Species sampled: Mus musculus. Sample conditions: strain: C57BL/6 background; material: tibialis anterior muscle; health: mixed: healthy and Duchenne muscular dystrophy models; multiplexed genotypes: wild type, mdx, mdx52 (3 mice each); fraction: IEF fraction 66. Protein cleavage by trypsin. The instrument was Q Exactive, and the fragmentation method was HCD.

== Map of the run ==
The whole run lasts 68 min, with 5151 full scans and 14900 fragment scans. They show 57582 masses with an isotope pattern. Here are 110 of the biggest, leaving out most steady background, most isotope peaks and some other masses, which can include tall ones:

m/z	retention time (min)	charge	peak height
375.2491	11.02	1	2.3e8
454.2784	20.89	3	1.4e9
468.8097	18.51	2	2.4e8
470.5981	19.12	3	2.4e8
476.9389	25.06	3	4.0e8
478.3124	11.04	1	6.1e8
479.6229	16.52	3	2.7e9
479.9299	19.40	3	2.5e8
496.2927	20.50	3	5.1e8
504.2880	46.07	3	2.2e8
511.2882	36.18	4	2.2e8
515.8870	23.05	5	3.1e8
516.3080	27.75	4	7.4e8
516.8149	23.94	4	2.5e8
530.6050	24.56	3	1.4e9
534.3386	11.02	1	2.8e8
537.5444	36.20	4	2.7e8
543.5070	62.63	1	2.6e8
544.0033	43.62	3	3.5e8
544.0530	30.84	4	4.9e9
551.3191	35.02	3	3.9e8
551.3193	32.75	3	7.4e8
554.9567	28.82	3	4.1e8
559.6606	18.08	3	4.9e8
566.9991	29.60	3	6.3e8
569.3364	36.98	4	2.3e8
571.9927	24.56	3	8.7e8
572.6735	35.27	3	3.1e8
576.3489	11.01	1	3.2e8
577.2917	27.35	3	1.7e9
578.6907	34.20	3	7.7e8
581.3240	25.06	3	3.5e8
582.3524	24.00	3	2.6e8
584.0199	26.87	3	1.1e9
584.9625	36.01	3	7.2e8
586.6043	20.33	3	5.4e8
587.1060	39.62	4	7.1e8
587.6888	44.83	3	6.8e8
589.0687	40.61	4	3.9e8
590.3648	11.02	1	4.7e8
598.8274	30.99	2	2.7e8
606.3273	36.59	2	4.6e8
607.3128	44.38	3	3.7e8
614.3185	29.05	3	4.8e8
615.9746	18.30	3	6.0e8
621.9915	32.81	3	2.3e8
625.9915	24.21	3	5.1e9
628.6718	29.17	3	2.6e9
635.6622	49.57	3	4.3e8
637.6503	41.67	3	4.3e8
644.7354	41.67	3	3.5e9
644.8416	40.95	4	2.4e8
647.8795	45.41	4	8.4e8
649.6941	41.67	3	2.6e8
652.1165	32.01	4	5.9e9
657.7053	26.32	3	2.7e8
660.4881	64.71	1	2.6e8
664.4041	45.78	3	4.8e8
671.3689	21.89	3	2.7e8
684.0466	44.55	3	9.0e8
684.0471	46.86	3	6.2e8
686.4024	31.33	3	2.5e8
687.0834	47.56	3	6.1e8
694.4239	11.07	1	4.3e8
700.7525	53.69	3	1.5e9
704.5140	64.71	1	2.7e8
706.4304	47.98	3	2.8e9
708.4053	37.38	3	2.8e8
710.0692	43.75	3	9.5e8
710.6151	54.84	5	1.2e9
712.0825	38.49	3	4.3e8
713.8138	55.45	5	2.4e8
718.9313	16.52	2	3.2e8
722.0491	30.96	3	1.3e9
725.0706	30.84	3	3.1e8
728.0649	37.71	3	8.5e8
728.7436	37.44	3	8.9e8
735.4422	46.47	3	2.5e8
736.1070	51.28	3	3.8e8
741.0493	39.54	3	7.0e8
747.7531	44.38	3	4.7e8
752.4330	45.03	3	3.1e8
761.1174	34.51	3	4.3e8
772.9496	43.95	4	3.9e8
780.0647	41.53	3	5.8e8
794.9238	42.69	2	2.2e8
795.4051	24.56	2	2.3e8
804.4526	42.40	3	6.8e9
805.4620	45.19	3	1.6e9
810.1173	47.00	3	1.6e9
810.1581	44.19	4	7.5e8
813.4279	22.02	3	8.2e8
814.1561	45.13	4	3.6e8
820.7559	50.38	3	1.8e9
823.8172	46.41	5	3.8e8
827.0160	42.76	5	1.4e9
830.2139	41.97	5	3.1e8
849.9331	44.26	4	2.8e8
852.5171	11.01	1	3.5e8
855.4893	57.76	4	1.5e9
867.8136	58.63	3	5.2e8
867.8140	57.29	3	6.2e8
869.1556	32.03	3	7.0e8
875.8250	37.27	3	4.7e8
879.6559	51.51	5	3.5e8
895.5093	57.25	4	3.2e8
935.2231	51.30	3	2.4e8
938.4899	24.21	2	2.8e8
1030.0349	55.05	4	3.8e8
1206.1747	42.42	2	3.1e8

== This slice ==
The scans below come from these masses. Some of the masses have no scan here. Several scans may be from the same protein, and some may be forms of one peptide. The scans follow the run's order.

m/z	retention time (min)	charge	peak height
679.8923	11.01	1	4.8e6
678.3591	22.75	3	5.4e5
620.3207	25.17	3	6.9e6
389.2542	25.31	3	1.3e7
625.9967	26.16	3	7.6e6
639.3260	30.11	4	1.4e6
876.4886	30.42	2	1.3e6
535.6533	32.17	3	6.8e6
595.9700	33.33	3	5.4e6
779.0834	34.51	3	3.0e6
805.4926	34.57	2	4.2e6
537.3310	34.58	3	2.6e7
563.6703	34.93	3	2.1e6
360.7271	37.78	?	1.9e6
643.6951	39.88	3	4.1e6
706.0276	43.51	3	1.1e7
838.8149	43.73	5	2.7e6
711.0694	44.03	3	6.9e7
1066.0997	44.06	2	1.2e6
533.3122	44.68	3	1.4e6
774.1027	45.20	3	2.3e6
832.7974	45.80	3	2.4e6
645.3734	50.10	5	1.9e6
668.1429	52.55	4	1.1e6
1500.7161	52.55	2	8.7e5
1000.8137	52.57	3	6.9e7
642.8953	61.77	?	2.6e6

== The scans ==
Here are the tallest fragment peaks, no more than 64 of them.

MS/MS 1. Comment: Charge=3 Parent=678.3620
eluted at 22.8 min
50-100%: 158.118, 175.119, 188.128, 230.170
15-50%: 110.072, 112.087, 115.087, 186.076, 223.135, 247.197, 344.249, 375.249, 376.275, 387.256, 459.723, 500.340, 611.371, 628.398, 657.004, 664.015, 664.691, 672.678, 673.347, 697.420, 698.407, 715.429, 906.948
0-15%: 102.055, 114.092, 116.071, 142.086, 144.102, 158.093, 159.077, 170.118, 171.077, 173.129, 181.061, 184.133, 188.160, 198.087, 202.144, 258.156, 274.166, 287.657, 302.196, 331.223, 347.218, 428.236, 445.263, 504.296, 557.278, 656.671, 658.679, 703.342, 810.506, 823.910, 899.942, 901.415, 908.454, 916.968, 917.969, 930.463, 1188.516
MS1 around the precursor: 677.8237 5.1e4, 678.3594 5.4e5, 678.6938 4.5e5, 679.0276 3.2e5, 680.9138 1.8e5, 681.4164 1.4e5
Ions assigned:
175.119	y1 +R
331.223	y2 +R
445.263	y3 +N
223.135	y3^2
287.657	y4^2 +E
703.342	y5 +E
459.723	y7^2 +NT
823.910	y14^2
387.256	b1 +(tmt)-R(cit)
500.340	b2 +L
628.398	b3 +Q
715.429	b4 +S
158.093	y1-NH3
428.236	y3-NH3
557.278	y4-NH3
901.415	y7-NH3
1188.516	y10-NH3
611.371	b3-NH3
697.420	b4-H2O
698.407	b4-NH3
810.506	b5-H2O
672.678	prec-NH3^3
102.055	imm(E)
112.087	imm(R-NH3)
230.170	intact tag
Best match: (tmt)-R(cit)LQSIGTENTEENRR, probable, 90%
Protein: Fructose-bisphosphate aldolase A (Aldoa, P05064)

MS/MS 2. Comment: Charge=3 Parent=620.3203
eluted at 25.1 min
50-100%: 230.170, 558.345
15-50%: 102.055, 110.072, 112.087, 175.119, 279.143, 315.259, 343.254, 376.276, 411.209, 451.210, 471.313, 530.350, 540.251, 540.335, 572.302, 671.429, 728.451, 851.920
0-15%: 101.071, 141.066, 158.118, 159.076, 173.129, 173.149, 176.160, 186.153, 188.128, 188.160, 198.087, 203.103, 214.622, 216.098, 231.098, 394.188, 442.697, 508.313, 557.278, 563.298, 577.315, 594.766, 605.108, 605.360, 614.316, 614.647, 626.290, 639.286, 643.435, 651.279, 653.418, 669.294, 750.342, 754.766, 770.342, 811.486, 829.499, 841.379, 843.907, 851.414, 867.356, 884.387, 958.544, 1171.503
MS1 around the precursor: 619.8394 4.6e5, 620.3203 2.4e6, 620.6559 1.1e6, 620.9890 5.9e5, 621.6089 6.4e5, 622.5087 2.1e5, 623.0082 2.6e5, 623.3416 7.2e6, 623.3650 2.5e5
Ions assigned:
175.119	y1 +R
214.622	y3^2 +N(-nh3)R
557.278	y4 +E
279.143	y4^2
394.188	y6^2 +TE
451.210	y7^2 +N
594.766	y10^2 +GTE
343.254	b1 +(tmt)-L
471.313	b2 +Q
558.345	b3 +S
671.429	b4 +I
728.451	b5 +G
829.499	b6 +T
958.544	b7 +E
411.209	y3-NH3
540.251	y4-NH3
669.294	y5-NH3
770.342	y6-NH3
884.387	y7-NH3
442.697	y7-NH3^2
1171.503	y10-NH3
750.342	y13-NH3^2
540.335	b3-H2O
653.418	b4-H2O
811.486	b6-H2O
315.259	a1
530.350	a3
643.435	a4
614.316	prec-H2O^3
614.647	prec-NH3^3
141.066	GT-H2O internal
159.076	GT internal
198.087	QS-H2O internal
203.103	TE-CO internal
216.098	QS internal
231.098	TE internal
101.071	imm(Q)
102.055	imm(E)
112.087	imm(R-NH3)
230.170	intact tag
Best match: (tmt)-LQSIGTENTEEN(-nh3)RR, likely, 75%
Protein: Fructose-bisphosphate aldolase A (Aldoa, P05064), if the peptide is right

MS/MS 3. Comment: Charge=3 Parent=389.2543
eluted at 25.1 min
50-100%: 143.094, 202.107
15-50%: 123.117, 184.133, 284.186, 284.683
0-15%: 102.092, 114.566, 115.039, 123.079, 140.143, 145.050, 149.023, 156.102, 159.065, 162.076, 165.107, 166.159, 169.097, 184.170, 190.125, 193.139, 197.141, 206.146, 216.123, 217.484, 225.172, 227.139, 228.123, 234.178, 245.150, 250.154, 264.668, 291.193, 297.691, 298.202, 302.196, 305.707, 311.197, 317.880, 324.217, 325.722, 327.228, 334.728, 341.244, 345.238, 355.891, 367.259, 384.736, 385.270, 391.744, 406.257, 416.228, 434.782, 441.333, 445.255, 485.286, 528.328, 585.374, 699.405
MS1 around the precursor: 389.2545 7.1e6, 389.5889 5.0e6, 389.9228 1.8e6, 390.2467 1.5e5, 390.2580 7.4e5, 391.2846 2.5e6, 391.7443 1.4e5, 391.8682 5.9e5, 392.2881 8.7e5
Ions assigned: none
Best match: unassigned

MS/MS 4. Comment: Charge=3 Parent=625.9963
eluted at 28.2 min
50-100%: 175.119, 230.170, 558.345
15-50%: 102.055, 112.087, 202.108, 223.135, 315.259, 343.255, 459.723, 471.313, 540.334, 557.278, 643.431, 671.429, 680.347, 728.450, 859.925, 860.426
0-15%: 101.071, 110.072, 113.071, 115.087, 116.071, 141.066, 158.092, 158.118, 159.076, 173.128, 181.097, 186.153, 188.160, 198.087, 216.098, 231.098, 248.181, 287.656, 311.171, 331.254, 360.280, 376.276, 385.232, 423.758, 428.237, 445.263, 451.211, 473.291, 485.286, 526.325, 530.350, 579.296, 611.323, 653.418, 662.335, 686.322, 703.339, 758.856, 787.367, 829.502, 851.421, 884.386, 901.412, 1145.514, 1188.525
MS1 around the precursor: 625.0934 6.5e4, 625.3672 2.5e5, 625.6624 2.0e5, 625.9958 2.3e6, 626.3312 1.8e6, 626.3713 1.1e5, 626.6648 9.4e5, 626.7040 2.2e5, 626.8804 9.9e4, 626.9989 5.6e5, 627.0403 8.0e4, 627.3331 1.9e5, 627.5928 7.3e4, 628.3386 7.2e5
Relative to scan 1, the neutral mass is about 157.10 Da lighter. Shared peaks include that scan's y1, y3, y3^2, y4^2 and y7^2. Shifted by that mass: scan 1's b3 to 471.313 (b2 here), b4 to 558.345 (b3 here).
Ions assigned:
175.119	y1 +R
445.263	y3 +NR
223.135	y3^2
287.656	y4^2 +E
459.723	y7^2 +NTE
343.255	b1 +(tmt)-L
471.313	b2 +Q
558.345	b3 +S
671.429	b4 +I
728.450	b5 +G
829.502	b6 +T
158.092	y1-NH3
428.237	y3-NH3
557.278	y4-NH3
686.322	y5-NH3
787.367	y6-NH3
901.412	y7-NH3
451.211	y7-NH3^2
1188.525	y10-NH3
758.856	y13-NH3^2
540.334	b3-H2O
653.418	b4-H2O
315.259	a1
530.350	a3
643.431	a4
141.066	GT-H2O internal
159.076	GT internal
198.087	QS-H2O internal
216.098	QS internal
231.098	TE internal
101.071	imm(Q)
102.055	imm(E)
112.087	imm(R-NH3)
230.170	intact tag
Best match: (tmt)-LQSIGTENTEENRR, confident, 99%
Protein: Fructose-bisphosphate aldolase A (Aldoa, P05064)

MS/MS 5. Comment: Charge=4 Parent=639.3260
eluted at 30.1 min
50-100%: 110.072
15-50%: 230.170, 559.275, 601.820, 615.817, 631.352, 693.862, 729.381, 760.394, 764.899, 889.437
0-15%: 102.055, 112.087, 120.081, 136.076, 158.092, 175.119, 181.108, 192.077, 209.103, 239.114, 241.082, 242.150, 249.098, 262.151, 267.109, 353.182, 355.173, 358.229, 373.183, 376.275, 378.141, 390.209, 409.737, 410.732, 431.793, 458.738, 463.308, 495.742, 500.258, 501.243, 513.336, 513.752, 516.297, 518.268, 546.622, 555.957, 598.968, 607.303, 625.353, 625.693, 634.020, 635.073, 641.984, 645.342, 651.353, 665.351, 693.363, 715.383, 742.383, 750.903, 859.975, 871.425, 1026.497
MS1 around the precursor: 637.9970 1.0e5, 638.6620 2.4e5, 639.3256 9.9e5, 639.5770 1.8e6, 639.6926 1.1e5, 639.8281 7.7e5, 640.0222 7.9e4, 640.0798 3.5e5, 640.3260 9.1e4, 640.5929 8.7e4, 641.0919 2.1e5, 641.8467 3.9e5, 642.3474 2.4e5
Ions assigned:
175.119	y1 +R
262.151	y2 +S
390.209	y3 +Q
518.268	y4 +Q
631.352	y5 +L
760.394	y6 +E
889.437	y7 +E
1026.497	y8 +H
513.752	y8^2
358.229	b1 +(tmt)-Q
516.297	b3 +SA
645.342	b4 +E
458.738	b6^2 +RN(deam)
559.275	b8^2 +SN
615.817	b9^2 +L
665.351	b10^2 +V
693.862	b11^2 +G
729.381	b12^2 +A
764.899	b13^2 +A
555.957	b14^3 +H
598.968	b15^3 +E
641.984	b16^3 +E
158.092	y1-NH3
373.183	y3-NH3
500.258	y4-H2O
501.243	y4-NH3
742.383	y6-H2O
871.425	y7-H2O
607.303	b9-NH3^2
635.073	prec-NH3^4
181.108	AH-CO internal
209.103	AH internal
239.114	HE-CO internal
242.150	LQ internal
249.098	HE-H2O internal
267.109	HE internal
102.055	imm(E)
110.072	imm(H)
112.087	imm(R-NH3)
230.170	intact tag
Best match: (tmt)-QSAERN(deam)SNLVGAAHEELQQSR, probable, 85% or (tmt)-QSAERNSN(deam)LVGAAHEELQQSR, unlikely, 10%
Localization is not certain.
Protein: Prelamin-A/C (Lmna, P48678)

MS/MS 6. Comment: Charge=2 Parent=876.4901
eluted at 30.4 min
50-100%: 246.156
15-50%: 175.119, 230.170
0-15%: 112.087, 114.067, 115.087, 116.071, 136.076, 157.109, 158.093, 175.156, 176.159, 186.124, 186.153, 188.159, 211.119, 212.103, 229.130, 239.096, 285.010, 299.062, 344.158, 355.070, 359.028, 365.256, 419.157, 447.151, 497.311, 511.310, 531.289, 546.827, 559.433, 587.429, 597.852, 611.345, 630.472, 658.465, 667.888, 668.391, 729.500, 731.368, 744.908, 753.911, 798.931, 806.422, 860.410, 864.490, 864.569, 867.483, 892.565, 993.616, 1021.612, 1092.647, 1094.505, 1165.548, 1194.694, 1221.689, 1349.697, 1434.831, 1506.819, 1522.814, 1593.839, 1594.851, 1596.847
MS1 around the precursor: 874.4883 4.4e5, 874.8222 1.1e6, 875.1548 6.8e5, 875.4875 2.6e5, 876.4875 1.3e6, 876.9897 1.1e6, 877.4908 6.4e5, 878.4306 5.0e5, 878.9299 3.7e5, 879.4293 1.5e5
Ions assigned:
175.119	y1 +R
246.156	y2 +A
531.289	y5 +LGD
731.368	y7 +AE
860.410	y8 +E
1094.505	y10 +AY
1165.548	y11 +A
587.429	b1 +(tmt)-K(tmt)
658.465	b2 +A
729.500	b3 +A
892.565	b4 +Y
1021.612	b5 +E
1092.647	b6 +A
546.827	b6^2
1221.689	b7 +E
611.345	b7^2
667.888	b8^2 +L
1506.819	b10 +GD
753.911	b10^2
157.109	y1-H2O
158.093	y1-NH3
229.130	y2-NH3
344.158	y3-NH3
744.908	b10-H2O^2
559.433	a1
630.472	a2
864.569	a4
993.616	a5
867.483	prec-H2O^2
112.087	imm(R-NH3)
136.076	imm(Y)
230.170	intact tag
668.391	b8^2+i
Best match: (tmt)-K(tmt)AAYEAELGDAR, confident, 99%
Protein: Prelamin-A/C (Lmna, P48678)

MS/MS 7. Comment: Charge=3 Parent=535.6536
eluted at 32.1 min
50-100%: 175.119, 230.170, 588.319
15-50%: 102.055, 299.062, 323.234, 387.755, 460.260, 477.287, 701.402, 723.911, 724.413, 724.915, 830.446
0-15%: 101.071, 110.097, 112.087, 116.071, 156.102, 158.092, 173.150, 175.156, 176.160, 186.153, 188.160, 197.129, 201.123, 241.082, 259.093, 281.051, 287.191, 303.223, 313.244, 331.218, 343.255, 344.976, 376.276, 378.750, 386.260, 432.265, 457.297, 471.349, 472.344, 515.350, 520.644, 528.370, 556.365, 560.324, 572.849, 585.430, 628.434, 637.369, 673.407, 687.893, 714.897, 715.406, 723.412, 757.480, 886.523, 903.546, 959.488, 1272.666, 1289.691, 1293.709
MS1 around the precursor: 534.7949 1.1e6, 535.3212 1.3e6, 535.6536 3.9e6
Ions assigned:
376.276	y1 +K(tmt)
323.234	y3^2 +LR
387.755	y4^2 +E
903.546	y5 +E
515.350	y2-NH3
628.434	y3-NH3
757.480	y4-NH3
378.750	y4-H2O^2
886.523	y5-NH3
102.055	imm(E)
112.087	imm(R-NH3)
230.170	intact tag
Best match: (tmt)-DSLREELRK(tmt) isolated at M+1, possible, 55% or (tmt)-EEITQLK(tmt)ER isolated at M+1, unlikely, 5%
The fragments do not clearly separate these candidates.
Protein: Coiled-coil domain-containing protein 186 (Ccdc186, Q8C9S4), if the peptide is right

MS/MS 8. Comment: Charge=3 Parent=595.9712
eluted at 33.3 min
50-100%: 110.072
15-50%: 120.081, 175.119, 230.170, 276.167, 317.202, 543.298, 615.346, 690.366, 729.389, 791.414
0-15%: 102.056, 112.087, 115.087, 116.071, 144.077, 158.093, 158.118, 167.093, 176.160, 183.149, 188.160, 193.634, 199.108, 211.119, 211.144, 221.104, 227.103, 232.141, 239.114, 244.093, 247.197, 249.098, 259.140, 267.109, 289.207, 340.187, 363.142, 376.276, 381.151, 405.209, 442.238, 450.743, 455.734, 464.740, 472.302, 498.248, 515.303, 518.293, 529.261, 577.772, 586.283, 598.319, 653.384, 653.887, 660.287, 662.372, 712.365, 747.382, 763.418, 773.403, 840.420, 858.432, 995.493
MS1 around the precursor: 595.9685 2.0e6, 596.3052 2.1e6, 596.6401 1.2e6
Ions assigned:
175.119	y1 +R
276.167	y2 +T
405.209	y3 +E
518.293	y4 +L
615.346	y5 +P
729.389	y6 +N
858.432	y7 +E
995.493	y8 +H
498.248	y8^2
317.202	b1 +(tmt)-S
543.298	b3 +PE
690.366	b4 +F
791.414	b5 +T
464.740	b6^2 +H
529.261	b7^2 +E
586.283	b8^2 +N
158.093	y1-NH3
259.140	y2-NH3
598.319	y5-NH3
712.365	y6-NH3
840.420	y7-H2O
773.403	b5-H2O
455.734	b6-H2O^2
577.772	b8-NH3^2
289.207	a1
515.303	a3
662.372	a4
763.418	a5
183.149	PL-CO internal
199.108	PE-CO internal
211.119	TH-CO internal
211.144	PL internal
221.104	TH-H2O internal
227.103	PE internal
239.114	TH internal
244.093	EN internal
249.098	HE-H2O internal
267.109	HE internal
340.187	PLE internal
363.142	HEN-H2O internal
381.151	HEN internal
102.056	imm(E)
110.072	imm(H)
112.087	imm(R-NH3)
120.081	imm(F)
230.170	intact tag
Best match: (tmt)-SPEFTHENPLETR, confident, 99%
Protein: Sodium/potassium-transporting ATPase subunit alpha-2 (Atp1a2, Q6PIE5)

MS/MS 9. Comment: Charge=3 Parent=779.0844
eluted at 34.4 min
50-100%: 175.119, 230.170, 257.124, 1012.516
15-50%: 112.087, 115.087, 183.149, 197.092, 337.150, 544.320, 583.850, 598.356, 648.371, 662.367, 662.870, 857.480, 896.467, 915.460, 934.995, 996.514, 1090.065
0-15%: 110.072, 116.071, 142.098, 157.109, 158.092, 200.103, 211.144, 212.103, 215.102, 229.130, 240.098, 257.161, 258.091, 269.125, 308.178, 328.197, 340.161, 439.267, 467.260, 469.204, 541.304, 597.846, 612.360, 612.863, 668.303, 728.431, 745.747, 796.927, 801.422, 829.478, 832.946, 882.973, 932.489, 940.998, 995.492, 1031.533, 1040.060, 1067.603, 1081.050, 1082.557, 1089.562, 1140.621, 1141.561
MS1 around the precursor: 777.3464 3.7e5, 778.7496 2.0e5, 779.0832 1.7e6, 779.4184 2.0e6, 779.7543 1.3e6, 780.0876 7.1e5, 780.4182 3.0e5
Ions assigned:
175.119	y1 +R
544.320	y5
801.422	y8 +GAE
915.460	y10 +GG
1012.516	y11 +P
1141.561	y12 +E
541.304	b6^2
597.846	b7^2 +L
662.367	b8^2 +E
896.467	b14^2
1031.533	b17^2 +AQA
157.109	y1-H2O
158.092	y1-NH3
257.161	y2-NH3
328.197	y3-NH3
995.492	y11-NH3
212.103	PGG internal
269.125	PGGG internal
340.161	PGGGA internal
469.204	PGGGAE internal
112.087	imm(R-NH3)
230.170	intact tag
662.870	b8^2+i
Best match: (tmt)-RPIPC(cam)K(succ)LEPGGGAEAQAVR, unlikely, 35%
Protein: Filamin-C (Flnc, Q8VHX6), if the peptide is right

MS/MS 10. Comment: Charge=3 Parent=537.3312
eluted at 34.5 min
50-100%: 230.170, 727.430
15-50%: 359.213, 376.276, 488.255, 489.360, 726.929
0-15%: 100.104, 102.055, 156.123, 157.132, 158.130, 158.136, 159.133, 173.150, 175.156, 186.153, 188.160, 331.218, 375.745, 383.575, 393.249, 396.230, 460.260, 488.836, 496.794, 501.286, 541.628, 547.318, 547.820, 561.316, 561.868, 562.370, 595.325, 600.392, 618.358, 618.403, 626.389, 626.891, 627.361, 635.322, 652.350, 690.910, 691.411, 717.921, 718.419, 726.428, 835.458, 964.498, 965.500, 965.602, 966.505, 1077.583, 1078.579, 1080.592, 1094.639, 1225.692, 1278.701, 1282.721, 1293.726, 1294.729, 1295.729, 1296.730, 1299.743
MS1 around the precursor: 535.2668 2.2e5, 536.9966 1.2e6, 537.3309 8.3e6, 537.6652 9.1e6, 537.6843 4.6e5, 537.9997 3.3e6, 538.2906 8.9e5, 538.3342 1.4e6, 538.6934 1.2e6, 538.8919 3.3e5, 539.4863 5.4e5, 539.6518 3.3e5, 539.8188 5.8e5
Ions assigned:
376.276	y1 +K(tmt)
489.360	y2 +L
618.403	y3 +E
561.868	y5^2 +FK(tmt)
626.389	y6^2 +E
359.213	b1 +(tmt)-E
488.255	b2 +E
635.322	b3 +F
496.794	b4^2 +K(tmt)
561.316	b5^2 +E
600.392	y3-H2O
331.218	a1
460.260	a2
102.055	imm(E)
230.170	intact tag
562.370	y5^2+i
626.891	y6^2+i
Best match: (tmt)-EEFK(tmt)ELK(tmt), confident, 99%
Protein: Prelamin-A/C (Lmna, P48678)

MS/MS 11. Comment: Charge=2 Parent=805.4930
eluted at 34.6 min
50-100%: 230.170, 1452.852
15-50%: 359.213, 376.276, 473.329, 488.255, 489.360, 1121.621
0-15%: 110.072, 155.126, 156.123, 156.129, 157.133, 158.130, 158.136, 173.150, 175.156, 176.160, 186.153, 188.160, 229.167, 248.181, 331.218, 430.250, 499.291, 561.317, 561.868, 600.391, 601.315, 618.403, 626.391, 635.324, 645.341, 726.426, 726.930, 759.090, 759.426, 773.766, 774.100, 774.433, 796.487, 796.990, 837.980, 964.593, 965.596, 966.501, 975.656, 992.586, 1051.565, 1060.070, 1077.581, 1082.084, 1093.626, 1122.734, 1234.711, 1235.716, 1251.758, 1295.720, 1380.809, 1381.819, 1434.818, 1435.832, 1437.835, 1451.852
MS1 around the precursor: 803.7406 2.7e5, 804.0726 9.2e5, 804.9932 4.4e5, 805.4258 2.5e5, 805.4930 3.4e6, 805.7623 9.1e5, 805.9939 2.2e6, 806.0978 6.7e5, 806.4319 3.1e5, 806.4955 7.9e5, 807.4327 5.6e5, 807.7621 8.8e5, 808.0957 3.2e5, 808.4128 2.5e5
Same neutral mass as scan 10, in a different charge state and at about the same time. The peaks in common include scan 10's b2, b3, b5^2, y1, y2, y3, y5^2 and y6^2.
Ions assigned:
376.276	y1 +K(tmt)
489.360	y2 +L
618.403	y3 +E
975.656	y4 +K(tmt)
1122.734	y5 +F
561.868	y5^2
626.391	y6^2 +E
359.213	b1 +(tmt)-E
488.255	b2 +E
635.324	b3 +F
992.586	b4 +K(tmt)
1121.621	b5 +E
561.317	b5^2
1234.711	b6 +L
600.391	y3-H2O
331.218	a1
964.593	a4
1093.626	a5
796.487	prec-H2O^2
230.170	intact tag
796.990	prec-H2O^2+i
1235.716	b6+i
Best match: (tmt)-EEFK(tmt)ELK(tmt), confident, 99%
Protein: Prelamin-A/C (Lmna, P48678)

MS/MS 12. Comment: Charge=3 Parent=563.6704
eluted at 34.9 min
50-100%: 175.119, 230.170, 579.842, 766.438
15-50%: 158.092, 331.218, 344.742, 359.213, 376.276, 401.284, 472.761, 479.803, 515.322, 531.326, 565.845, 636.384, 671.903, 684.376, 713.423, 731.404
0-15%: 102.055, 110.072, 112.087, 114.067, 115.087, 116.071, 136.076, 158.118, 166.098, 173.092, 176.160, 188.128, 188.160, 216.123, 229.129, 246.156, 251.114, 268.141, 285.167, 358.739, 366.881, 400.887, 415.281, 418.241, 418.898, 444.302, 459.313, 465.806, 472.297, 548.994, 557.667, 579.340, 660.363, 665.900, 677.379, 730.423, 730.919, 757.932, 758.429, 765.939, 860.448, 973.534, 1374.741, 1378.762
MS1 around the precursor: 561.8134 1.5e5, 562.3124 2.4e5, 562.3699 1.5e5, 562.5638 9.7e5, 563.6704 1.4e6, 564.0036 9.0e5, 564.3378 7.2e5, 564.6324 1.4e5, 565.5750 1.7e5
Ions assigned:
175.119	y1 +R
246.156	y2 +A
418.241	y4 +AT
531.326	y5 +L
660.363	y6 +E
731.404	y7 +A
860.448	y8 +E
973.534	y9 +L
665.900	y10^2 +K(tmt)
359.213	b1 +(tmt)-E
358.739	b2^2 +K(tmt)
415.281	b3^2 +L
479.803	b4^2 +E
515.322	b5^2 +A
579.842	b6^2 +E
636.384	b7^2 +L
671.903	b8^2 +A
158.092	y1-NH3
229.129	y2-NH3
713.423	b9-H2O^2
331.218	a1
557.667	prec-H2O^3
173.092	AT internal
102.055	imm(E)
112.087	imm(R-NH3)
230.170	intact tag
Best match: (tmt)-EK(tmt)LEAELATAR, confident, 99%
Protein: Angiomotin (Amot, Q8VHG2)

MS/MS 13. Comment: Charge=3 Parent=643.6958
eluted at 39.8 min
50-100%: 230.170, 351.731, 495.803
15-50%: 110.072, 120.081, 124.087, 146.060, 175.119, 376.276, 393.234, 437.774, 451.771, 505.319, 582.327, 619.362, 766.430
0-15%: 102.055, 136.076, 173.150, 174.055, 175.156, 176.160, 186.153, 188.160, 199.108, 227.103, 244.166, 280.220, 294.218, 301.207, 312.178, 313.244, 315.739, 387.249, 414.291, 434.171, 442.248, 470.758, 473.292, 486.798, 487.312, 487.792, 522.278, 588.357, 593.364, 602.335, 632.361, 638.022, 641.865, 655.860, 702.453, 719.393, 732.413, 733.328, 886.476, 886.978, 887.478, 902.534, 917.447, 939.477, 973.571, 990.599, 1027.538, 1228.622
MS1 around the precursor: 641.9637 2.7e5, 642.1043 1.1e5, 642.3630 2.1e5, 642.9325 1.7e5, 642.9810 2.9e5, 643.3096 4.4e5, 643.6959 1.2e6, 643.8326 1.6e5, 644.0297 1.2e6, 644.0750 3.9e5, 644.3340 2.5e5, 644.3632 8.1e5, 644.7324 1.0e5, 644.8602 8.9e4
Ions assigned:
376.276	y1 +K(tmt)
505.319	y2 +E
619.362	y3 +N
766.430	y4 +F
1027.538	y6 +AW(kyn)
294.218	b1^2 +(tmt)-K(tmt)
702.453	b2 +D
351.731	b2^2
387.249	b3^2 +A
902.534	b4 +E
451.771	b4^2
973.571	b5 +A
582.327	b6^2 +W(kyn)
655.860	b7^2 +F
487.312	y2-H2O
602.335	y3-NH3
939.477	y5-NH3
638.022	prec-NH3^3
102.055	imm(E)
120.081	imm(F)
230.170	intact tag
Best match: (tmt)-K(tmt)DAEAW(kyn)FNEK(tmt), probable, 90%
Protein: Keratin, type I cytoskeletal 10 (KRT10, P13645, Homo sapiens) (or a close relative), a common contaminant

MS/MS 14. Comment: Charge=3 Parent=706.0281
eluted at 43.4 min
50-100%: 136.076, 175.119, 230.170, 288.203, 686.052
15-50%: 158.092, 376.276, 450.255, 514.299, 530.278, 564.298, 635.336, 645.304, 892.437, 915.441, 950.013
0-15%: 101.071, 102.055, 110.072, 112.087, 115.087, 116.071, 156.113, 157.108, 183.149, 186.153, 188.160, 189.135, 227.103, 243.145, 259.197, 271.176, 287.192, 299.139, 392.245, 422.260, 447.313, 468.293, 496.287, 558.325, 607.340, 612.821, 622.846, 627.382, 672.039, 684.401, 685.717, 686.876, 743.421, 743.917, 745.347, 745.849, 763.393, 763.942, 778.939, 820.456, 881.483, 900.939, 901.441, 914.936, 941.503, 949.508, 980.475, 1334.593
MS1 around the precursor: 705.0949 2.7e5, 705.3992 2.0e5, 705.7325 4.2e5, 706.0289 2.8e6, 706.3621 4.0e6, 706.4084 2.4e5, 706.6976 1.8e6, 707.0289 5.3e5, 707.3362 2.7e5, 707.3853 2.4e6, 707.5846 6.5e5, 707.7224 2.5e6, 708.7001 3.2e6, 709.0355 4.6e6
Ions assigned:
175.119	y1 +R
288.203	y2 +L
514.299	y4 +PE
627.382	y5 +I
392.245	y6^2 +R
612.821	y9^2 +YYD
915.441	y14^2
287.192	b1 +(tmt)-G
450.255	b2 +Y
564.298	b3 +N
635.336	b4 +A
763.393	b5 +Q
892.437	b6 +E
745.347	b10^2
914.936	b13^2 +IPE
157.108	y1-H2O
158.092	y1-NH3
271.176	y2-NH3
496.287	y4-H2O
881.483	y7-NH3
259.197	a1
422.260	a2
607.340	a4
227.103	PE internal
101.071	imm(Q)
102.055	imm(E)
112.087	imm(R-NH3)
136.076	imm(Y)
230.170	intact tag
745.849	b10^2+i
Best match: (tmt)-GYNAQEYYDRIPELR, confident, 99%
Protein: Glycogen phosphorylase, muscle form (Pygm, Q9WUB3)

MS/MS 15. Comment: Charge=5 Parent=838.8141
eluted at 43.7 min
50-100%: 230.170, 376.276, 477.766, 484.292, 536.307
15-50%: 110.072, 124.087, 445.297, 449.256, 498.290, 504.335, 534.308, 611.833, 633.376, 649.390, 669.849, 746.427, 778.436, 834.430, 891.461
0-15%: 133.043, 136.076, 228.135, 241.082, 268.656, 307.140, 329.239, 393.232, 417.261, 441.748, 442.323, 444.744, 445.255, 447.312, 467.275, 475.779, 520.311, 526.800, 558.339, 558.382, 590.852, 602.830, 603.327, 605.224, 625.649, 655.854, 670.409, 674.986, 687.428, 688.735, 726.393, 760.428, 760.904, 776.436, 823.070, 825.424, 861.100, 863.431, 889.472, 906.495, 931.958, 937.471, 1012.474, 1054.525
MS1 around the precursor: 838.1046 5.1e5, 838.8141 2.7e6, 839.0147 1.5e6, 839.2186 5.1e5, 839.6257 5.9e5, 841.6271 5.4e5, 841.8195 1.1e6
Ions assigned: none
Best match: unknown

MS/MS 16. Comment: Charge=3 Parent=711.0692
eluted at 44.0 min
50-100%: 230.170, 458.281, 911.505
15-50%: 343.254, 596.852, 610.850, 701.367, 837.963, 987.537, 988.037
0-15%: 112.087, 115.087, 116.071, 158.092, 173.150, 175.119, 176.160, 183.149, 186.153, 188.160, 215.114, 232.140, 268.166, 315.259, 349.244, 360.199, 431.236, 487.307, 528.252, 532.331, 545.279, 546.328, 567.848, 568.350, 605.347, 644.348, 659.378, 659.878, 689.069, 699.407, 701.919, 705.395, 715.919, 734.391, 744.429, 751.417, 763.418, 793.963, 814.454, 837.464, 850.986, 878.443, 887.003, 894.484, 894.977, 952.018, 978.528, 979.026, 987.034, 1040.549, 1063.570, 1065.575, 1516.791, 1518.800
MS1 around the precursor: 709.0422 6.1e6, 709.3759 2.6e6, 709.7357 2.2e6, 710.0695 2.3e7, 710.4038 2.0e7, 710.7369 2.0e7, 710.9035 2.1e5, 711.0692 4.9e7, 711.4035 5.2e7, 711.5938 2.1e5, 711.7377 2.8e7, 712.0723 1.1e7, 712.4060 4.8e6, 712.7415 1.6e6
Ions assigned:
175.119	y1 +R
232.140	y2 +G
360.199	y3 +Q
431.236	y4 +A
545.279	y5 +N
644.348	y6 +V
701.367	y7 +G
814.454	y8 +L
911.505	y9 +P
1040.549	y10 +E
699.407	y11^2 +K(tmt)
837.464	y13^2 +FE
894.977	y14^2 +D
343.254	b1 +(tmt)-I
458.281	b2 +D
605.347	b3 +F
734.391	b4 +E
546.328	b5^2 +K(tmt)
610.850	b6^2 +E
659.378	b7^2 +P
715.919	b8^2 +L
744.429	b9^2 +G
793.963	b10^2 +V
850.986	b11^2 +N
158.092	y1-NH3
215.114	y2-NH3
528.252	y5-NH3
894.484	y9-NH3
315.259	a1
705.395	prec-NH3^3
268.166	PLG internal
487.307	EK(tmt) internal
763.418	FEK(tmt)E internal
112.087	imm(R-NH3)
230.170	intact tag
659.878	b7^2+i
837.963	y13^2+i
Best match: (tmt)-IDFEK(tmt)EPLGVNAQGR, confident, 99%
Protein: Cytoplasmic aconitate hydratase (Aco1, P28271)

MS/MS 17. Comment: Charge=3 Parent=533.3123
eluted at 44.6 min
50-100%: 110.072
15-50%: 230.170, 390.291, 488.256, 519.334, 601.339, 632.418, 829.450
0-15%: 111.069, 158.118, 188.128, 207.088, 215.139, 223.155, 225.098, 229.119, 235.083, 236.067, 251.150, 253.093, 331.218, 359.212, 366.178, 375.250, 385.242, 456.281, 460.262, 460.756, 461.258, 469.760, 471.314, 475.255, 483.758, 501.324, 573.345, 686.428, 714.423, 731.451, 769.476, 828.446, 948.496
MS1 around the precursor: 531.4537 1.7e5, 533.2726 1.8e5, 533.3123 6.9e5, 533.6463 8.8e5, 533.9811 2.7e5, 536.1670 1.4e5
Ions assigned:
519.334	y2 +E(me)K(tmt)
632.418	y3 +L
769.476	y4 +H
385.242	y4^2
359.212	b1 +(tmt)-E
488.256	b2 +E
601.339	b3 +L
714.423	b4 +L
829.450	b5 +D
483.758	b6^2 +H
501.324	y2-H2O
948.496	b6-H2O
331.218	a1
460.262	a2
573.345	a3
686.428	a4
223.155	HL-CO internal
225.098	DH-CO internal
229.119	LD internal
251.150	HL internal
253.093	DH internal
366.178	LDH internal
110.072	imm(H)
230.170	intact tag
Best match: (tmt)-EELLDHLE(me)K(tmt), probable, 90%
Protein: Tropomodulin-1 (Tmod1, P49813)

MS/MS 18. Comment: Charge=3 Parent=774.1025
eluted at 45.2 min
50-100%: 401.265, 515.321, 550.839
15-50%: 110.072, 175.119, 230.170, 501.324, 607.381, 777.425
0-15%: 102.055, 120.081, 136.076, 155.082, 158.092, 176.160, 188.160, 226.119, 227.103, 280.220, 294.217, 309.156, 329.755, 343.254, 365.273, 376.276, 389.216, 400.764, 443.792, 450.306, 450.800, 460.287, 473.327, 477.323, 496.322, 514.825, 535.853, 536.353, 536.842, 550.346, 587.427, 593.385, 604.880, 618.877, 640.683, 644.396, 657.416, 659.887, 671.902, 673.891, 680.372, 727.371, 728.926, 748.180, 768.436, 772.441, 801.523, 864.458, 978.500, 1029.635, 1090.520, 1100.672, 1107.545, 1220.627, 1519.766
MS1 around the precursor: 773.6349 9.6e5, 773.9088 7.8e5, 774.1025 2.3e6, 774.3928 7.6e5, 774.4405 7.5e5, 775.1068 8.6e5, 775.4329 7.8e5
Ions assigned:
175.119	y1 +R
680.372	y6
777.425	y7 +P
389.216	y7^2
864.458	y8 +S
978.500	y9 +N
1107.545	y10 +E
1220.627	y11 +L
1519.766	y14 +VEA
587.427	b1 +(tmt)-K(tmt)
294.217	b1^2
801.523	b3 +VD
401.265	b3^2
450.800	b4^2 +V
1029.635	b5 +E
515.321	b5^2
1100.672	b6 +A
550.839	b6^2
607.381	b7^2 +L
671.902	b8^2 +E
728.926	b9^2 +N
772.441	b10^2 +S
158.092	y1-NH3
1090.520	y10-NH3
155.082	PG internal
226.119	PGA internal
102.055	imm(E)
136.076	imm(Y)
230.170	intact tag
Best match: (tmt)-K(tmt)VDVEALENSPGATYIR, confident, 99%
Protein: Signal recognition particle subunit SRP72 (Srp72, F8VQC1)

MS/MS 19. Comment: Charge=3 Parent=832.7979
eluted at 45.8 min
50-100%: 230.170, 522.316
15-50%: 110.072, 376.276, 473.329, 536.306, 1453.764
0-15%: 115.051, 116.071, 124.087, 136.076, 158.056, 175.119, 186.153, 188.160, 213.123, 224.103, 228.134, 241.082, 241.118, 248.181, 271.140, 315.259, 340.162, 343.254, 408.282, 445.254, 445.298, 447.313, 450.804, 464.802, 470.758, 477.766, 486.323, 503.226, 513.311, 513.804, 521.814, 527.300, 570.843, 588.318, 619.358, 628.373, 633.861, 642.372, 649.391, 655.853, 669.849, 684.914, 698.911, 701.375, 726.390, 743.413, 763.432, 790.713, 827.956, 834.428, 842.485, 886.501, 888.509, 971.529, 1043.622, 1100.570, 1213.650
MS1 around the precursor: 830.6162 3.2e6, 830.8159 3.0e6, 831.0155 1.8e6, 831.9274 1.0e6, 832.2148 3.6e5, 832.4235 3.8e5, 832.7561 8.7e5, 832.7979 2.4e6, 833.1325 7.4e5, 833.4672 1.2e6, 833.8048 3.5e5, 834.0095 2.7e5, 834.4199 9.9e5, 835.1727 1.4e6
Ions assigned:
175.119	y1 +R
743.413	y6
842.485	y7 +V
971.529	y8 +E
1100.570	y9 +E
1213.650	y10 +L
1453.764	y12 +PE(me)
343.254	b1 +(tmt)-I
464.802	b4^2 +K(tmt)NN
1043.622	b5 +D
522.316	b5^2
570.843	b6^2 +P
642.372	b7^2 +E(me)
698.911	b8^2 +L
763.432	b9^2 +E
827.956	b10^2 +E
726.390	y6-NH3
669.849	y11-H2O^2
513.311	b5-H2O^2
513.804	b5-NH3^2
633.861	b7-NH3^2
315.259	a1
213.123	PE(me)-CO internal
228.134	NL internal
241.118	PE(me) internal
701.375	K(tmt)NND internal
230.170	intact tag
Best match: (tmt)-IK(tmt)NNDPE(me)LEEVNLNNIR, probable, 90%
Protein: Tropomodulin-1 (Tmod1, P49813)

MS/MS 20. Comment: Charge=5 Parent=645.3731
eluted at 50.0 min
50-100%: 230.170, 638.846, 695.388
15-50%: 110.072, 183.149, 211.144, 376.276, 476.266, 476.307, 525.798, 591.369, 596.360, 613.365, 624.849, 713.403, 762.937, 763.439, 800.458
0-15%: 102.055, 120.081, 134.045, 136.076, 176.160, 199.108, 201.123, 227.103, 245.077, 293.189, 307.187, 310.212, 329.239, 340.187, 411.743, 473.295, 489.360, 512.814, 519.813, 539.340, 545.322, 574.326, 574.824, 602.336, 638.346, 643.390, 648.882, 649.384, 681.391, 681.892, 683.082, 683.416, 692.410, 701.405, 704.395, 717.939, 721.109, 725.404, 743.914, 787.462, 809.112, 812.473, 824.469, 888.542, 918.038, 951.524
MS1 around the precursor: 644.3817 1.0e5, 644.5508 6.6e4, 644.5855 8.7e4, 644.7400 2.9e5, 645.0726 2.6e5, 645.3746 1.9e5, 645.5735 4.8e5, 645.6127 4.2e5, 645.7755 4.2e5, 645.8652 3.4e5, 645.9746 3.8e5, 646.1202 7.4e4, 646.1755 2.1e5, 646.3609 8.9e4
Ions assigned:
376.276	y1 +K(tmt)
539.340	y2 +Y
596.360	y3 +G
725.404	y4 +E
824.469	y5 +V
591.369	y6^2 +K(tmt)
648.882	y7^2 +D
713.403	y8^2 +E
762.937	y9^2 +V
812.473	y10^2 +V
411.743	b5^2
951.524	b6 +E
476.266	b6^2
525.798	b7^2 +V
574.326	b8^2 +P
638.846	b9^2 +E
695.388	b10^2 +L
743.914	b11^2 +P
800.458	b12^2 +L
704.395	y8-H2O^2
183.149	LP-CO internal
199.108	PE-CO internal
211.144	LP internal
227.103	PE internal
245.077	ED internal
310.212	PLV internal
340.187	PEL internal
473.295	DK(tmt) internal
602.336	EDK(tmt) internal
701.405	VEDK(tmt) internal
102.055	imm(E)
110.072	imm(H)
136.076	imm(Y)
230.170	intact tag
574.824	b8^2+i
649.384	y7^2+i
763.439	y9^2+i
Best match: (tmt)-GHRIEEVPELPLVVEDK(tmt)VEGYK(tmt), confident, 99%
Protein: Large ribosomal subunit protein uL4 (Rpl4, Q9D8E6)

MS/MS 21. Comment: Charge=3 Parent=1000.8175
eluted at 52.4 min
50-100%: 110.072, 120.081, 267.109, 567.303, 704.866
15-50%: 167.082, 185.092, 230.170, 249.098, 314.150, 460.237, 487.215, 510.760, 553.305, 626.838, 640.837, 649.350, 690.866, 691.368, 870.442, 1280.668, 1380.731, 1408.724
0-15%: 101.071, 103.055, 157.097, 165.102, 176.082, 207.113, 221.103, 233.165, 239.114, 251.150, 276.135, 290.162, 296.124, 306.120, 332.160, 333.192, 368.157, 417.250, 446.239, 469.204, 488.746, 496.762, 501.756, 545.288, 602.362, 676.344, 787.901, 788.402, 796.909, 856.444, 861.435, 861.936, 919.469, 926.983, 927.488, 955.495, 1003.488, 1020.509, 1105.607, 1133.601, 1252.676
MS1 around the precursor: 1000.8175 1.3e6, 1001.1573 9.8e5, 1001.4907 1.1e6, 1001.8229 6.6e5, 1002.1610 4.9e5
Ions assigned:
487.215	y4
919.469	b5
460.237	b5^2
1020.509	b6 +T
510.760	b6^2
1133.601	b7 +L
567.303	b7^2
1280.668	b8 +F
640.837	b8^2
1408.724	b9 +Q
704.866	b9^2
796.909	b11^2 +PS
870.442	b12^2 +F
926.983	b13^2 +I
955.495	b14^2 +G
469.204	y4-H2O
676.344	b3-NH3
1003.488	b6-NH3
501.756	b6-H2O^2
787.901	b11-H2O^2
788.402	b11-NH3^2
861.435	b12-H2O^2
861.936	b12-NH3^2
1105.607	a7
1252.676	a8
1380.731	a9
157.097	PS-CO internal
167.082	PS-H2O internal
185.092	PS internal
239.114	HE-CO internal
249.098	HE-H2O internal
251.150	IH internal
267.109	HE internal
276.135	FQ internal
314.150	PSF-H2O internal
332.160	PSF internal
368.157	HET internal
101.071	imm(Q)
110.072	imm(H)
120.081	imm(F)
230.170	intact tag
927.488	b13^2+i
Best match: (tmt)-FRC(cam)PETLFQPSFIGM(ox)ESAGIHETT, probable, 90%
Protein: Actin, alpha skeletal muscle (Acta1, P68134) (or a close relative)

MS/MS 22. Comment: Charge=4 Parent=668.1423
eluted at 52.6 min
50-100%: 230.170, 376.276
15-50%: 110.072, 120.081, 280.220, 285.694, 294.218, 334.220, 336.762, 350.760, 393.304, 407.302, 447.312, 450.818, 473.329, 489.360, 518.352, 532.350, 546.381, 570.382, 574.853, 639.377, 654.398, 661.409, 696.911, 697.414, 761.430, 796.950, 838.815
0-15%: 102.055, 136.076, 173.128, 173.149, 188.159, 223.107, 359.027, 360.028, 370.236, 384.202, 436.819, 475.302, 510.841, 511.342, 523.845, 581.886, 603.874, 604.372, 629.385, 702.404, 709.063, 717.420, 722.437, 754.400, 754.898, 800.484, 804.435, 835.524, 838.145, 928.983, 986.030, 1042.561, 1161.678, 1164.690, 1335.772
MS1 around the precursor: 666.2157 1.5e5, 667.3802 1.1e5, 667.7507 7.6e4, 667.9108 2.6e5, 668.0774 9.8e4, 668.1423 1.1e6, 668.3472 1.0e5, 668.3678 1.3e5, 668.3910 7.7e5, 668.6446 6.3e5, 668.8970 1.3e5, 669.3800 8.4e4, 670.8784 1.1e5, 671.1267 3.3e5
Ions assigned:
376.276	y1 +K(tmt)
447.312	y2 +A
546.381	y3 +V
661.409	y4 +D
574.853	y8^2
639.377	y9^2 +E
754.400	y11^2 +DD
928.983	y14^2 +SYV
294.218	b1^2 +(tmt)-K(tmt)
350.760	b2^2 +L
407.302	b3^2 +L
450.818	b4^2 +S
532.350	b5^2 +Y
581.886	b6^2 +V
696.911	b8^2 +DD
761.430	b9^2 +E
796.950	b10^2 +A
800.484	y5-NH3
102.055	imm(E)
120.081	imm(F)
136.076	imm(Y)
230.170	intact tag
697.414	b8^2+i
754.898	y11^2+i
Best match: (tmt)-K(tmt)LLSYVDDEAFIRDVAK(tmt), confident, 99%
Protein: Glycogen phosphorylase, muscle form (Pygm, Q9WUB3)

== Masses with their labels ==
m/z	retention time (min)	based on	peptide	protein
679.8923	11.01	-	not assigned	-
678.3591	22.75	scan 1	(tmt)-R(cit)LQSIGTENTEENRR	Aldoa
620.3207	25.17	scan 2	(tmt)-LQSIGTENTEEN(-nh3)RR (uncertain)	Aldoa, if the peptide is right
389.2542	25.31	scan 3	not assigned	-
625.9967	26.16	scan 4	(tmt)-LQSIGTENTEENRR	Aldoa
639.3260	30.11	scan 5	(tmt)-QSAERN(deam)SNLVGAAHEELQQSR (site uncertain)	Lmna
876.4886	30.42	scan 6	(tmt)-K(tmt)AAYEAELGDAR	Lmna
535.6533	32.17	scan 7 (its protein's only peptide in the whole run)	(tmt)-DSLREELRK(tmt) isolated at M+1 (uncertain)	Ccdc186, if the peptide is right (rests on one peptide)
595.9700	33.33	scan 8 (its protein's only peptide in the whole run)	(tmt)-SPEFTHENPLETR	Atp1a2 (rests on one peptide)
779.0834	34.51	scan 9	(tmt)-RPIPC(cam)K(succ)LEPGGGAEAQAVR (only a guess)	Flnc, if the peptide is right
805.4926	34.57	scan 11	(tmt)-EEFK(tmt)ELK(tmt)	Lmna
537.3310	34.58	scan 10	(tmt)-EEFK(tmt)ELK(tmt)	Lmna
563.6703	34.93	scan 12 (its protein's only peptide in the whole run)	(tmt)-EK(tmt)LEAELATAR	Amot (rests on one peptide)
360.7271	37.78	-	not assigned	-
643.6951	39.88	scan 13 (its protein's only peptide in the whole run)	(tmt)-K(tmt)DAEAW(kyn)FNEK(tmt)	KRT10 of Homo sapiens (or a close relative), a contaminant (rests on one peptide)
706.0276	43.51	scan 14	(tmt)-GYNAQEYYDRIPELR	Pygm
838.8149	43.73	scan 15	not assigned	-
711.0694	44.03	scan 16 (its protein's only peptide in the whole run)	(tmt)-IDFEK(tmt)EPLGVNAQGR	Aco1 (rests on one peptide)
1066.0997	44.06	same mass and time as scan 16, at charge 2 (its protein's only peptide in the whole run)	(tmt)-IDFEK(tmt)EPLGVNAQGR	Aco1 (rests on one peptide)
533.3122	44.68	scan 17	(tmt)-EELLDHLE(me)K(tmt)	Tmod1
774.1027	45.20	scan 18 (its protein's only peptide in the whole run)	(tmt)-K(tmt)VDVEALENSPGATYIR	Srp72 (rests on one peptide)
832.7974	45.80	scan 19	(tmt)-IK(tmt)NNDPE(me)LEEVNLNNIR	Tmod1
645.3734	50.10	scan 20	(tmt)-GHRIEEVPELPLVVEDK(tmt)VEGYK(tmt)	Rpl4
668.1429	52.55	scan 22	(tmt)-K(tmt)LLSYVDDEAFIRDVAK(tmt)	Pygm
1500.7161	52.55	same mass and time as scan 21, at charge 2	(tmt)-FRC(cam)PETLFQPSFIGM(ox)ESAGIHETT	Acta1 (or a close relative)
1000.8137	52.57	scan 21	(tmt)-FRC(cam)PETLFQPSFIGM(ox)ESAGIHETT	Acta1 (or a close relative)
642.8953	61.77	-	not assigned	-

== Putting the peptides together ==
- Scans 1 and 4: 2 peptides of Fructose-bisphosphate aldolase A (Aldoa, P05064). These scans cover residues 43-57 of its 364 residues. Scan 2 may belong here too.
- Scans 5, 6, 10 and 11: 3 peptides of Prelamin-A/C (Lmna, P48678). These scans cover residues 78-89, 111-117 and 276-296 of its 665 residues.
- Scans 14 and 22: 2 peptides of Glycogen phosphorylase, muscle form (Pygm, Q9WUB3). These scans cover residues 521-537 and 726-740 of its 842 residues.
- Scans 17 and 19: 2 peptides of Tropomodulin-1 (Tmod1, P49813). These scans cover residues 65-73 and 190-206 of its 359 residues.